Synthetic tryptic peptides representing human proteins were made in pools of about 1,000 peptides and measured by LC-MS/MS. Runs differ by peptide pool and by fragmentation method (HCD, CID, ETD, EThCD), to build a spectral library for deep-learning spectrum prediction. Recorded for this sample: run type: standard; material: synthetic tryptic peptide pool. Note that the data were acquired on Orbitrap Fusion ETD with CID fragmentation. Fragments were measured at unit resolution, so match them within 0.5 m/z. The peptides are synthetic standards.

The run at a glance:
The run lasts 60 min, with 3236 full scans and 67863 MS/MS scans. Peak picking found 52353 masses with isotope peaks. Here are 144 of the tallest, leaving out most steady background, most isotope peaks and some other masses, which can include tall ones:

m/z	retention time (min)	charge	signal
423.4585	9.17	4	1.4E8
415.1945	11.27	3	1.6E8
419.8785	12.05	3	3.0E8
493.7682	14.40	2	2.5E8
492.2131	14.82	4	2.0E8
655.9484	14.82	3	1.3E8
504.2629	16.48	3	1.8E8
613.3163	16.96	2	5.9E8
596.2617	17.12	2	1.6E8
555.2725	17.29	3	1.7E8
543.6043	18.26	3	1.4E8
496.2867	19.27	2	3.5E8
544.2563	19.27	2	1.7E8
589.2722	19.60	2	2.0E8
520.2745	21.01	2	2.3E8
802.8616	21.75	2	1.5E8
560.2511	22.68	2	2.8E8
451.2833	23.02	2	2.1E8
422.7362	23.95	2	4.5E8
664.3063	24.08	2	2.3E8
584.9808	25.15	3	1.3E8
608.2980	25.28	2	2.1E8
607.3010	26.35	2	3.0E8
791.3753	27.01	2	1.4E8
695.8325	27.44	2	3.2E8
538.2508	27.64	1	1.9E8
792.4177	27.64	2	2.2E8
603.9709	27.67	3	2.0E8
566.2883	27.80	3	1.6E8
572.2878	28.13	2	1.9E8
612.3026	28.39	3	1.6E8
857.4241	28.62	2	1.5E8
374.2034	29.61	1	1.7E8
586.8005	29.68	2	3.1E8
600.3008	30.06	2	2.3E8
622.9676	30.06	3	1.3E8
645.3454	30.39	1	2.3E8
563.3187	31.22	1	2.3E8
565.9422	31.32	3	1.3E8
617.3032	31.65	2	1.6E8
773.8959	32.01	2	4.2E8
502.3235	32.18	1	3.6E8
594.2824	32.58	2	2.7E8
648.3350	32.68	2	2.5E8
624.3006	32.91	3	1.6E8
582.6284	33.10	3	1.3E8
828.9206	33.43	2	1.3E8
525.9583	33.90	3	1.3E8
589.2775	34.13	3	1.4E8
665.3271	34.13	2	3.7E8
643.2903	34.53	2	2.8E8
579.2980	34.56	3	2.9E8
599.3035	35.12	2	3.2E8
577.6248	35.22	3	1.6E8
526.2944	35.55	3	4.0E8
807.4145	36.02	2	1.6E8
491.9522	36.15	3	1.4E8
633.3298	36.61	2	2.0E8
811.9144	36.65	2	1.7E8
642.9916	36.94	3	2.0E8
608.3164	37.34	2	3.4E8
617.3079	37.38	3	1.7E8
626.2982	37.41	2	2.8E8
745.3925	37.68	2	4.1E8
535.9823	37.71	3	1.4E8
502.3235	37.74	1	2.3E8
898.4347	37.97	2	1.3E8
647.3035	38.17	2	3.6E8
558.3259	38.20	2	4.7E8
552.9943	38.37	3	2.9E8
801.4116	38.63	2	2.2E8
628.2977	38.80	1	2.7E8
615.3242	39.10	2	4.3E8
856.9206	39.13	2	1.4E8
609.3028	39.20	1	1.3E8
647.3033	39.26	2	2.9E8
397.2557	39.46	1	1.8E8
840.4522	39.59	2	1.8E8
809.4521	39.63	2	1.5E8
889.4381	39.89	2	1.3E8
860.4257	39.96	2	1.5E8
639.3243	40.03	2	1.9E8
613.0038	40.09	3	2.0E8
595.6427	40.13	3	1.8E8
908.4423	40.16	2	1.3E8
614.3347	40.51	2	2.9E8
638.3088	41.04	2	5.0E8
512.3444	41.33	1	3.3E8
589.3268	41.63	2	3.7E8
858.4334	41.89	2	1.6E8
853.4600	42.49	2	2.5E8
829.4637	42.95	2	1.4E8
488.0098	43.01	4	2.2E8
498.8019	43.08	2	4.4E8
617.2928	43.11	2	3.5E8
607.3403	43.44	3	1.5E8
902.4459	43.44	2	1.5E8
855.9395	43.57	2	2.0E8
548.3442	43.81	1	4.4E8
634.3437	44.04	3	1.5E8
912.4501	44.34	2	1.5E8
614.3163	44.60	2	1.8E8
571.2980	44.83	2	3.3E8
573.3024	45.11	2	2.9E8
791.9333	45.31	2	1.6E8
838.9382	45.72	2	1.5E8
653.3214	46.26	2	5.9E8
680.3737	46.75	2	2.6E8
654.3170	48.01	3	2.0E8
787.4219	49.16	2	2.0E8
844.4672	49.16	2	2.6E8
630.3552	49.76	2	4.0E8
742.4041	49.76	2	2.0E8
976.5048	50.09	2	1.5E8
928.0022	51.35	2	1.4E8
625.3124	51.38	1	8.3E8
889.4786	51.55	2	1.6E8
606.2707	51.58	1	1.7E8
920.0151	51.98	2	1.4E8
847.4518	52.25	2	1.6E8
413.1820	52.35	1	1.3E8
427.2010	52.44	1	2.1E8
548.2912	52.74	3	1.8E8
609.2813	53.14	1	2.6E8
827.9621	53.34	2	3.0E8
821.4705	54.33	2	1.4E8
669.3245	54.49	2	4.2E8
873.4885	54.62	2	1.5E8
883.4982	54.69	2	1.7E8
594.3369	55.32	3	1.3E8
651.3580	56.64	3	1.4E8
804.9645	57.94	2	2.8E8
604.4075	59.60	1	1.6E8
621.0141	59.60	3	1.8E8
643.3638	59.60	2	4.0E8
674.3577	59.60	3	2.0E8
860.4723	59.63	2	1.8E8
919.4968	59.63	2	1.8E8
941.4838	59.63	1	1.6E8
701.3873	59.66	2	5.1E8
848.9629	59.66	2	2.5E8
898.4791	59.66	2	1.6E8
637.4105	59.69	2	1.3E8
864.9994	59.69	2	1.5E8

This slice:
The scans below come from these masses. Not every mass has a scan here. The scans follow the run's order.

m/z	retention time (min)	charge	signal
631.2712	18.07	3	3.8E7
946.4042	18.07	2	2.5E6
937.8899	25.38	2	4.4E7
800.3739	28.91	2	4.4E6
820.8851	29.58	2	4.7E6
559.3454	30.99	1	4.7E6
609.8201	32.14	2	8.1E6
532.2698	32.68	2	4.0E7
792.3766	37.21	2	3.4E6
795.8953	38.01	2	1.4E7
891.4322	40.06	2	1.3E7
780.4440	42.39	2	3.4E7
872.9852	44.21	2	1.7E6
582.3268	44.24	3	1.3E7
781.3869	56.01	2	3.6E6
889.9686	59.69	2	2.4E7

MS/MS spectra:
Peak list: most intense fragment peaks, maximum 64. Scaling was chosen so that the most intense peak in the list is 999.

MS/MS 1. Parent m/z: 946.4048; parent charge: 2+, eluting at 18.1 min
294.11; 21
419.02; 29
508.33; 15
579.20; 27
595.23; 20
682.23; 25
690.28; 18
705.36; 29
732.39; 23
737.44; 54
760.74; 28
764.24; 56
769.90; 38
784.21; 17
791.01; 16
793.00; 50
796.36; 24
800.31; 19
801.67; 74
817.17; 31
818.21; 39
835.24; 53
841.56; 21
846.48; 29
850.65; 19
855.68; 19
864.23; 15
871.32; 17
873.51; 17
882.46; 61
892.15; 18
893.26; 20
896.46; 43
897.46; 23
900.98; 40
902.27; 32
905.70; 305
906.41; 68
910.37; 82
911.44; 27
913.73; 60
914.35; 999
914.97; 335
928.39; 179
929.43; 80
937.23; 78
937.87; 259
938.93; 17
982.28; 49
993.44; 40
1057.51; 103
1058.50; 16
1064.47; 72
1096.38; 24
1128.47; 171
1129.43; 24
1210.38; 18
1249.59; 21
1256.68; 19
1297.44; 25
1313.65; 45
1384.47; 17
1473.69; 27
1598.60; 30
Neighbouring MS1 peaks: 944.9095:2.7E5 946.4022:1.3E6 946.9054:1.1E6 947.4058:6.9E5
Candidate: C[Carbamidomethyl]EEC[Carbamidomethyl]GKAFNNSSTLM[Oxidation]K
Match confidence: firm
What each peak is:
- y10, 1128.47
- y9, 1057.51
- y8, 910.37
- b6, 764.24
- y13^2+, 737.44
- b7, 835.24
- b8, 982.28
- y12, 1313.65
- b7-17, 818.21
- b7-18, 817.17
- b14, 1598.60
- b3, 419.02
- y8 iso1, 911.44
- b4, 579.20
- y13, 1473.69
- y6, 682.23
- b11, 1297.44
- y10 iso1, 1129.43
- b9, 1096.38
- y7, 796.36
- y2, 294.11
- y8-17, 893.26
- y5, 595.23
- b10, 1210.38
- b12, 1384.47
- y9 iso1, 1058.50
- y4, 508.33

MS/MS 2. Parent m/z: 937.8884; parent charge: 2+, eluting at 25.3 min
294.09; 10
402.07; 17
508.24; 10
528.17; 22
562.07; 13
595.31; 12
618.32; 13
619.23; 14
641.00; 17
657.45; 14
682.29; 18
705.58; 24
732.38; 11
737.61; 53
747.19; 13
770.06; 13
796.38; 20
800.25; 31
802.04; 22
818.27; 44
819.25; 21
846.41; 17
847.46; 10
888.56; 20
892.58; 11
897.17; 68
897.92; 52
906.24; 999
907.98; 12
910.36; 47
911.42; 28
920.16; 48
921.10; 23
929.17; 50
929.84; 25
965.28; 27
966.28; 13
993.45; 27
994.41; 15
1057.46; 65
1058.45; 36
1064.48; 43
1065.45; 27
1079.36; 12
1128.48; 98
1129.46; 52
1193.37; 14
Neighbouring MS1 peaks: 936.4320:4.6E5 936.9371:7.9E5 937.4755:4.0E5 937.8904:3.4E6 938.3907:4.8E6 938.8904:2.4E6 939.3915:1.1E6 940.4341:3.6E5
Against scan 1, this peptide measures about 17.03 Da lighter. Recurring here: scan 1's y2, y4, y5, y6, y7, y8, y9 and y10. Moved by the same mass: scan 1's b7 to 818.27, b8 to 965.28, b9 to 1079.36, b10 to 1193.37.
Candidate: C[Pyro-carbamidomethyl]EEC[Carbamidomethyl]GKAFNNSSTLM[Oxidation]K
Match confidence: fair
What each peak is:
- y10, 1128.48
- y9, 1057.46
- y10 iso1, 1129.46
- y8, 910.36
- b7, 818.27
- y9 iso1, 1058.45
- b7-18, 800.25
- y8 iso1, 911.42
- b8, 965.28
- y14^2+, 802.04
- b7 iso1, 819.25
- y7, 796.38
- y6, 682.29
- b10, 1193.37
- b8 iso1, 966.28
- b9, 1079.36
- y5, 595.31
- y4, 508.24
- y2, 294.09

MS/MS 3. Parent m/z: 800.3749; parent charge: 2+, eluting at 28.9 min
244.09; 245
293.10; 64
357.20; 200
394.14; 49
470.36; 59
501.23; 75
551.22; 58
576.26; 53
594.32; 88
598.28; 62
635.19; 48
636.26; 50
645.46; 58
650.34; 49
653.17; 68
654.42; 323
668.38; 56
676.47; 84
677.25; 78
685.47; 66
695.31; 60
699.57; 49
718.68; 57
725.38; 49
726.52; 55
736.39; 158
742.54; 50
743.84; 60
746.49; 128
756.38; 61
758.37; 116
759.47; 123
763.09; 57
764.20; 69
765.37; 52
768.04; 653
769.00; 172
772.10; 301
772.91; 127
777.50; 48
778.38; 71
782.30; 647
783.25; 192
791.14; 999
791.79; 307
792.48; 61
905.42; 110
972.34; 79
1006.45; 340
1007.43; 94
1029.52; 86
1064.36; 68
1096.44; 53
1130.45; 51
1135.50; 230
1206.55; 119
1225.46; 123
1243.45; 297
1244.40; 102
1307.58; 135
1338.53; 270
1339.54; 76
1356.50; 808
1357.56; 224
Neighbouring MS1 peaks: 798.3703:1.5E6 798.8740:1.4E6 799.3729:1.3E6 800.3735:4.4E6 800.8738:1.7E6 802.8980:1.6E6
Candidate: YETAETM[Oxidation]C[Carbamidomethyl]QILPK
Match confidence: firm
What each peak is:
- prec-18^2+, 791.14
- b11, 1356.50
- y8, 1006.45
- y11^2+, 654.42
- b10, 1243.45
- b11-18, 1338.53
- y2, 244.09
- y9, 1135.50
- b11 iso1, 1357.56
- y3, 357.20
- y11, 1307.58
- b10-18, 1225.46
- y10, 1206.55
- y6, 758.37
- y7, 905.42
- b10 iso1, 1244.40
- y8 iso1, 1007.43
- b5, 594.32
- b2, 293.10
- y5, 598.28
- b6, 695.31
- y4, 470.36
- b5-18, 576.26
- b9, 1130.45
- b3, 394.14

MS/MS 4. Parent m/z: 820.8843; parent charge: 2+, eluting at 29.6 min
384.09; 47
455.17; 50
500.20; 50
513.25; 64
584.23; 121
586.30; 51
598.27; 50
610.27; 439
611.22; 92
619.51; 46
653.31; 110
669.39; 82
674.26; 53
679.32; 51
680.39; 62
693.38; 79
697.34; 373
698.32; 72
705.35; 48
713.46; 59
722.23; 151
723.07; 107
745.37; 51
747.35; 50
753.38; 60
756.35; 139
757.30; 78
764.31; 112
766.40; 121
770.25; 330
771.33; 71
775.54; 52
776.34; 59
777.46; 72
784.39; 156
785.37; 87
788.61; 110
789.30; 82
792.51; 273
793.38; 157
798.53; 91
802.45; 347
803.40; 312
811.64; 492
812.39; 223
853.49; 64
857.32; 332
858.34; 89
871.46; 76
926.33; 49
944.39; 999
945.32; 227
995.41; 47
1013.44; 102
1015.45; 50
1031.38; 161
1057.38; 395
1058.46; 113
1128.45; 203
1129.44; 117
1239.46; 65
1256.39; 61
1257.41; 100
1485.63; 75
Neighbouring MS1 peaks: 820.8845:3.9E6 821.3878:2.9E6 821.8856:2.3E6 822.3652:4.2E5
Candidate: VGVEQAISSC[Carbamidomethyl]PEEVH
Match confidence: firm
What each peak is:
- y8, 944.39
- prec-18^2+, 811.64
- y5, 610.27
- y9, 1057.38
- b7, 697.34
- y7, 857.32
- y6, 770.25
- y8 iso1, 945.32
- y10 or b11, 1128.45
- b10, 1031.38
- b8, 784.39
- a8, 756.35
- b8-18, 766.40
- b6, 584.23
- y9 iso1, 1058.46
- b10-18, 1013.44
- b12, 1257.41
- y5 iso1, 611.22
- y7 iso1, 858.34
- b8 iso1, 785.37
- a7, 669.39
- y12^2+, 693.38
- b9, 871.46
- b14, 1485.63
- b7 iso1, 698.32
- b9-18, 853.49
- b7-17, 680.39
- y11, 1256.39
- b7-18, 679.32
- y8-18, 926.33
- y3, 384.09

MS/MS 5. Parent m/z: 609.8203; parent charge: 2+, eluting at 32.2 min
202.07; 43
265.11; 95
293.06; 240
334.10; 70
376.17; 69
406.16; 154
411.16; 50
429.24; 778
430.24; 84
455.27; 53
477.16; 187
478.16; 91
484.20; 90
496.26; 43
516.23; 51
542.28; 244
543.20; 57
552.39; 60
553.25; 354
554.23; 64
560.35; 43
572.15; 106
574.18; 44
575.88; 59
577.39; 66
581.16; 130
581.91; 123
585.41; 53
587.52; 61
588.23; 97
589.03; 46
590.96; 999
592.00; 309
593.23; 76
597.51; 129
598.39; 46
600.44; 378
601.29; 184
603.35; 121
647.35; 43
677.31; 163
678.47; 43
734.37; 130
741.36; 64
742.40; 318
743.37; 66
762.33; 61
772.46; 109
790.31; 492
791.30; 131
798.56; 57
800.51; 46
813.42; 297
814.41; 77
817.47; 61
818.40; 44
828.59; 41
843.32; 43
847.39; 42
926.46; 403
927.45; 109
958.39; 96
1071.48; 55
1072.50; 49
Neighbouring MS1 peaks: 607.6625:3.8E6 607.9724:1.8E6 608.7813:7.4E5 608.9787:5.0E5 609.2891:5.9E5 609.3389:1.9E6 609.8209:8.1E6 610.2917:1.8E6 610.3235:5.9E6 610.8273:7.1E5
Candidate: YELAEALPQGK
Match confidence: firm
What each peak is:
- y4, 429.24
- b7, 790.31
- y9, 926.46
- prec-18^2+, 600.44
- y7, 742.40
- y8, 813.42
- y5, 542.28
- b2, 293.06
- b4, 477.16
- b6, 677.31
- b3, 406.16
- b7 iso1, 791.30
- y9 iso1, 927.45
- b5-18, 588.23
- a2, 265.11
- y4 iso1, 430.24
- y8 iso1, 814.41
- y7 iso1, 743.37
- a7, 762.33
- y5 iso1, 543.20
- y4-18, 411.16
- b10, 1072.50
- b5-18 iso1, 589.03
- b6 iso1, 678.47

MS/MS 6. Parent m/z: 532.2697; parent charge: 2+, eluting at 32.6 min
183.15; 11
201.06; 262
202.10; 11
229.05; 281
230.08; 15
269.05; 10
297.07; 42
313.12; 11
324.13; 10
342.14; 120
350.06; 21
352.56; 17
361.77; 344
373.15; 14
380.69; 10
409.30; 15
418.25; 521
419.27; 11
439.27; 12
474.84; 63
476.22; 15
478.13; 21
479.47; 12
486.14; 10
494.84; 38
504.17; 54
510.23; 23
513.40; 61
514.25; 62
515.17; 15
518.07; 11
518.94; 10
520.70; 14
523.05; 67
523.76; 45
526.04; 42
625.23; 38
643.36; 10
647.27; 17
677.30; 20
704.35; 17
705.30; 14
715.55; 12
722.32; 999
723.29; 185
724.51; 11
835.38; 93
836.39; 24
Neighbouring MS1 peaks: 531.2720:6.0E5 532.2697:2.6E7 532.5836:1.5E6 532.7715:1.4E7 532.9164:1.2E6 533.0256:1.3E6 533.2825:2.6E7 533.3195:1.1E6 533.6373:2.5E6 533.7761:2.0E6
Candidate: DILPFQHHG
Match confidence: firm
What each peak is:
- y6, 722.32
- y7^2+, 418.25
- y6^2+, 361.77
- b2, 229.05
- a2, 201.06
- y6 iso1, 723.29
- b3, 342.14
- y7, 835.38
- y8^2+, 474.84
- b8^2+, 494.84
- y5, 625.23
- y7 iso1, 836.39
- y3, 350.06
- y4, 478.13

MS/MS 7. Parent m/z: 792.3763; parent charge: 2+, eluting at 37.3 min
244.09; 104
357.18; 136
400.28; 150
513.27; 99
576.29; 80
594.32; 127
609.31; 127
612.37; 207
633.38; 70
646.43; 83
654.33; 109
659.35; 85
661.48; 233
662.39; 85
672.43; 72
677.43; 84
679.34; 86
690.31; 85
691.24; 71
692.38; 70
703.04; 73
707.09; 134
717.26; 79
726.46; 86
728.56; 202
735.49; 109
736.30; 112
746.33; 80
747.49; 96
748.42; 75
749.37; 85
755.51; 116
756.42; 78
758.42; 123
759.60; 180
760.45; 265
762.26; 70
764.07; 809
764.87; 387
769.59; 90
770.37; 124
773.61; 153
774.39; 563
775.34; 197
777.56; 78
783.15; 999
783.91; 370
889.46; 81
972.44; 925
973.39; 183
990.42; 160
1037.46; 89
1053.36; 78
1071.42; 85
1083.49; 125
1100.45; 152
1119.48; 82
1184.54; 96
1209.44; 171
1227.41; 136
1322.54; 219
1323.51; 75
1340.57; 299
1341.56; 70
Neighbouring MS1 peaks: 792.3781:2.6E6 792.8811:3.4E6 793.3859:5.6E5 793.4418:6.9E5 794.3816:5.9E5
Against scan 3, this peptide measures about 16.00 Da lighter. Shared peaks include that scan's b5, y2, y3 and y6. Moved by the same mass: scan 3's b10 to 1227.41, b11 to 1340.57, y7 to 889.46, y8 to 990.42, y9 to 1119.48.
Candidate: YETAETMC[Carbamidomethyl]QILPK
Match confidence: firm
What each peak is:
- prec-18^2+, 783.15
- y8-18, 972.44
- b11, 1340.57
- b11-18, 1322.54
- b10-18, 1209.44
- y8, 990.42
- y3, 357.18
- b10, 1227.41
- b5, 594.32
- y6, 758.42
- y2, 244.09
- y11^2+, 646.43
- y9, 1119.48
- y7, 889.46
- b5-18, 576.29
- b11 iso1, 1341.56

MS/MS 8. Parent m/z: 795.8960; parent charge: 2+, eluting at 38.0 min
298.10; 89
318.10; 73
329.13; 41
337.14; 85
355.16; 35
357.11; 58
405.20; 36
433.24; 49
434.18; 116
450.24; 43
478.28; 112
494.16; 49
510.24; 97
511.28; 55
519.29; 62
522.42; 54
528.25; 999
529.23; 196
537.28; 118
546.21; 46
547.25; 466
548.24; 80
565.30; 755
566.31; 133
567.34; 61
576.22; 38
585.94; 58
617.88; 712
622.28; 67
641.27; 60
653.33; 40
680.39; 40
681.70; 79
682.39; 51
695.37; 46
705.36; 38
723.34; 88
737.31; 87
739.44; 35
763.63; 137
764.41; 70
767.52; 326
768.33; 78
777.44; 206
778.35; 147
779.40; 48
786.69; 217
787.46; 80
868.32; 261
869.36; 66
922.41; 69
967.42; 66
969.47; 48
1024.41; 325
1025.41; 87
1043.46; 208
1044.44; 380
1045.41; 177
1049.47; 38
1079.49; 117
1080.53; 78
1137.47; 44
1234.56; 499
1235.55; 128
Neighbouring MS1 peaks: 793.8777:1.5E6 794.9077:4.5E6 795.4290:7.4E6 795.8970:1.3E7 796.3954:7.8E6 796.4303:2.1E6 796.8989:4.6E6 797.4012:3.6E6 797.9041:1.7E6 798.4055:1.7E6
Candidate: LDGAPIGVMDQSLM[Oxidation]K
Match confidence: firm
What each peak is:
- y11^2+, 617.88
- y11, 1234.56
- y9, 1024.41
- y7, 868.32
- prec-18^2+, 786.69
- y11 iso1, 1235.55
- b11-18, 1079.49
- b8, 723.34
- y9 iso1, 1025.41
- y6, 737.31
- y5, 622.28
- y7 iso1, 869.36
- y8, 967.42
- b4, 357.11
- y4, 494.16
- b10, 969.47
- a8, 695.37
- y10, 1137.47
- a4, 329.13
- y12^2+, 653.33
- b8-18, 705.36
- y14^2+, 739.44

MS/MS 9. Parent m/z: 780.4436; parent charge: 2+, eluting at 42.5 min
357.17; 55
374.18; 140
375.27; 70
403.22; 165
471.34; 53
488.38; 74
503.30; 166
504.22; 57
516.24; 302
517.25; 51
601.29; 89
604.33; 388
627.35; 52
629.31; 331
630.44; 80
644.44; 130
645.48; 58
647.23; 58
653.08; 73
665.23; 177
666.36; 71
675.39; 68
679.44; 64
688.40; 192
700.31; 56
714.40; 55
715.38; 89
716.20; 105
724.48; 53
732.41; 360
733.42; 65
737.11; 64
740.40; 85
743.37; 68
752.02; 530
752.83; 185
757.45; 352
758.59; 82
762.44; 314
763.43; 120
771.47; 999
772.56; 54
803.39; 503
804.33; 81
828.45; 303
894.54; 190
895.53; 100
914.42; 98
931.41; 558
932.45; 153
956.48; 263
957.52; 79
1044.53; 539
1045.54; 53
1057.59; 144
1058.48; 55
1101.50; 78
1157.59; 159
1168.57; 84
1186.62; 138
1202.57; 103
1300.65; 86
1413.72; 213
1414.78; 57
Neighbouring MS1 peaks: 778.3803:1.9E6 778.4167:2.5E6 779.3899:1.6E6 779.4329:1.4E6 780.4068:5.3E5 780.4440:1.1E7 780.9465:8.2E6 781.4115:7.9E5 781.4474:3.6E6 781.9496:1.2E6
Candidate: IAAFLLQAQTENIK
Match confidence: firm
What each peak is:
- prec-18^2+, 771.47
- y8, 931.41
- y9, 1044.53
- y7, 803.39
- y5, 604.33
- y6, 732.41
- b7, 757.45
- b6, 629.31
- b8, 828.45
- b5, 516.24
- b9, 956.48
- b13, 1413.72
- y12^2+, 688.40
- y4, 503.30
- b4, 403.22
- y10, 1157.59
- y8 iso1, 932.45
- b10, 1057.59
- y3, 374.18
- b11, 1186.62
- y8-17, 914.42
- a6, 601.29
- b12, 1300.65
- b7-17, 740.40
- b11-18, 1168.57
- b7 iso1, 758.59
- y7 iso1, 804.33
- b6 iso1, 630.44
- b9 iso1, 957.52
- a5, 488.38
- y6 iso1, 733.42
- y12-18^2+, 679.44
- y4 iso1, 504.22
- b13 iso1, 1414.78
- y3-17, 357.17
- b10 iso1, 1058.48
- y6-18, 714.40
- y9 iso1, 1045.54
- b5 iso1, 517.25

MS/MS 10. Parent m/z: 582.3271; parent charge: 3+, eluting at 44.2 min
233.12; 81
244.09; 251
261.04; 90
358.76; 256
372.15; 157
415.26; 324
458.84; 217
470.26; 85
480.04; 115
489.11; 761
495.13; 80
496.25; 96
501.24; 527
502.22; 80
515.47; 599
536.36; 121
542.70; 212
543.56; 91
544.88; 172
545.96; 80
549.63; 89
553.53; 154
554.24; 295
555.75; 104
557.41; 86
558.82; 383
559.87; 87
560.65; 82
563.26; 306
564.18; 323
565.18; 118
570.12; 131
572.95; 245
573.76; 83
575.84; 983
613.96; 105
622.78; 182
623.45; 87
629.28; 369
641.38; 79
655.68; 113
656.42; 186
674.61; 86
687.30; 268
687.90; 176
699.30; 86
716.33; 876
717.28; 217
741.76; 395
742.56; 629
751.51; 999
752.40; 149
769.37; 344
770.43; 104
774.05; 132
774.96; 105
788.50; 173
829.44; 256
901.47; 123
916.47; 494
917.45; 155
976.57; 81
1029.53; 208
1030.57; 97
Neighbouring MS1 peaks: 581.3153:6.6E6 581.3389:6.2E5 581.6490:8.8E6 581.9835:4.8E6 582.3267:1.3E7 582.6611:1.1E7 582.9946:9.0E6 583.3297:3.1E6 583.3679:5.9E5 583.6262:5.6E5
Candidate: KVLEWLFISQEQPK
Match confidence: firm
What each peak is:
- b12^2+, 751.51
- y6, 716.33
- y8^2+, 489.11
- b12-18^2+, 742.56
- b8^2+, 515.47
- y4, 501.24
- b7, 916.47
- b9^2+, 558.82
- y5, 629.28
- b6, 769.37
- y7^2+, 415.26
- b11^2+, 687.30
- y6^2+, 358.76
- y7, 829.44
- y2, 244.09
- b7^2+, 458.84
- y6 iso1, 717.28
- b8, 1029.53
- b5, 656.42
- b10^2+, 622.78
- y3, 372.15
- b7 iso1, 917.45
- b10-18^2+, 613.96
- b6 iso1, 770.43
- b8 iso1, 1030.57
- y6-17, 699.30
- b4, 470.26
- y8, 976.57
- y4 iso1, 502.22

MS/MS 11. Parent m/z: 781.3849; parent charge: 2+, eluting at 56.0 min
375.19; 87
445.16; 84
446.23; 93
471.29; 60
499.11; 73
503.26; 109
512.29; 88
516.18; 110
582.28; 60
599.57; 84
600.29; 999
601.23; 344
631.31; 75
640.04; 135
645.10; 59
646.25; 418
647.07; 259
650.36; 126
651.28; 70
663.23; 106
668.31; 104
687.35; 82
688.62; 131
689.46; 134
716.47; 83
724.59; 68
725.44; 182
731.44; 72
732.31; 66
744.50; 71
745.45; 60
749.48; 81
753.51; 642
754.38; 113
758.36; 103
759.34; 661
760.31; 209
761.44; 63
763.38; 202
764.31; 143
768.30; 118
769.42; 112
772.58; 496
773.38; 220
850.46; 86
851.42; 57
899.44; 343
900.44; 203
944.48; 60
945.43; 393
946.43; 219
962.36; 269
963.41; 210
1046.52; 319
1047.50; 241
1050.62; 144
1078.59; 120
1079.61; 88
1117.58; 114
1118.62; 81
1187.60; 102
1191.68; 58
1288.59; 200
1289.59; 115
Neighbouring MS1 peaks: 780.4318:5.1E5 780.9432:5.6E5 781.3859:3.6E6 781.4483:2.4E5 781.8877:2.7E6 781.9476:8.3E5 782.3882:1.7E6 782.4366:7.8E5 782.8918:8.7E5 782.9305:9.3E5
Candidate: LC[Carbamidomethyl]GNAFIWPSLFH
Match confidence: firm
What each peak is:
- y5, 600.29
- b7-17, 759.34
- prec-18^2+, 772.58
- b6-17, 646.25
- b8-17, 945.43
- y5 iso1, 601.23
- y7, 899.44
- y8, 1046.52
- b8, 962.36
- y8 iso1, 1047.50
- b8-17 iso1, 946.43
- b8 iso1, 963.41
- b7-17 iso1, 760.31
- y7 iso1, 900.44
- y11, 1288.59
- y11 iso1, 1289.59
- y9, 1117.58
- b5, 516.18
- y4, 503.26
- b6, 663.23
- b7-18, 758.36
- b4, 445.16
- y9 iso1, 1118.62
- b5-17, 499.11
- b8-18, 944.48
- y5-18, 582.28

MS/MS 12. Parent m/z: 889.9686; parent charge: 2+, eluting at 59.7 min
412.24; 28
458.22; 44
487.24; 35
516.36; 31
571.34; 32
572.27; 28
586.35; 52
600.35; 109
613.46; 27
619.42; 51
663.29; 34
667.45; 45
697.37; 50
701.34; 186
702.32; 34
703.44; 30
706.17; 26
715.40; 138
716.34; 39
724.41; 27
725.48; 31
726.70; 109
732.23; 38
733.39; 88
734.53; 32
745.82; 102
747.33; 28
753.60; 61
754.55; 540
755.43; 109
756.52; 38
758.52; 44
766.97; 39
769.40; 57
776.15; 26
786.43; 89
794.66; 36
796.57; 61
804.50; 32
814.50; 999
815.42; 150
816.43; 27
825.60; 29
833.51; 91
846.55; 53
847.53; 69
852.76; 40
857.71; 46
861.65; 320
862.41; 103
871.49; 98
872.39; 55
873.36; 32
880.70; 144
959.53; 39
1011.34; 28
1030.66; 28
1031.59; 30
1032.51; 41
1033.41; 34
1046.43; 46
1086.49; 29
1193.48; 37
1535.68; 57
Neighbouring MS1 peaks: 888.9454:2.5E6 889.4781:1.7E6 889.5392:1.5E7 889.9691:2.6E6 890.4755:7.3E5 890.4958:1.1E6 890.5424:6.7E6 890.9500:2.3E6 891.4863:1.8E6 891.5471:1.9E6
Candidate: DC[Carbamidomethyl]C[Carbamidomethyl]ILSALLFQGLLR
Match confidence: fair
What each peak is:
- prec-18^2+, 880.70
- y6-18, 715.40
- y6, 733.39
- y7, 846.55
- y5, 586.35
- b9, 1046.43
- y4, 458.22
- y8, 959.53
- b10, 1193.48
- y6 iso1, 734.53
- y9, 1030.66

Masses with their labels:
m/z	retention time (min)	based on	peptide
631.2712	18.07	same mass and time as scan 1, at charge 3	C[Carbamidomethyl]EEC[Carbamidomethyl]GKAFNNSSTLM[Oxidation]K
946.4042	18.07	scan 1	C[Carbamidomethyl]EEC[Carbamidomethyl]GKAFNNSSTLM[Oxidation]K
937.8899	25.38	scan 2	C[Pyro-carbamidomethyl]EEC[Carbamidomethyl]GKAFNNSSTLM[Oxidation]K (uncertain)
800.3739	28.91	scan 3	YETAETM[Oxidation]C[Carbamidomethyl]QILPK
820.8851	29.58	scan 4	VGVEQAISSC[Carbamidomethyl]PEEVH
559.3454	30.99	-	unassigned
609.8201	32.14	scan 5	YELAEALPQGK
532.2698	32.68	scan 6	DILPFQHHG
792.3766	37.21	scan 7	YETAETMC[Carbamidomethyl]QILPK
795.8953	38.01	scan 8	LDGAPIGVMDQSLM[Oxidation]K
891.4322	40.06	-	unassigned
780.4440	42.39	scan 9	IAAFLLQAQTENIK
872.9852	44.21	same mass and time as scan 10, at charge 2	KVLEWLFISQEQPK
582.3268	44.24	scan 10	KVLEWLFISQEQPK
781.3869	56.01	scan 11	LC[Carbamidomethyl]GNAFIWPSLFH
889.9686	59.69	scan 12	DC[Carbamidomethyl]C[Carbamidomethyl]ILSALLFQGLLR (uncertain)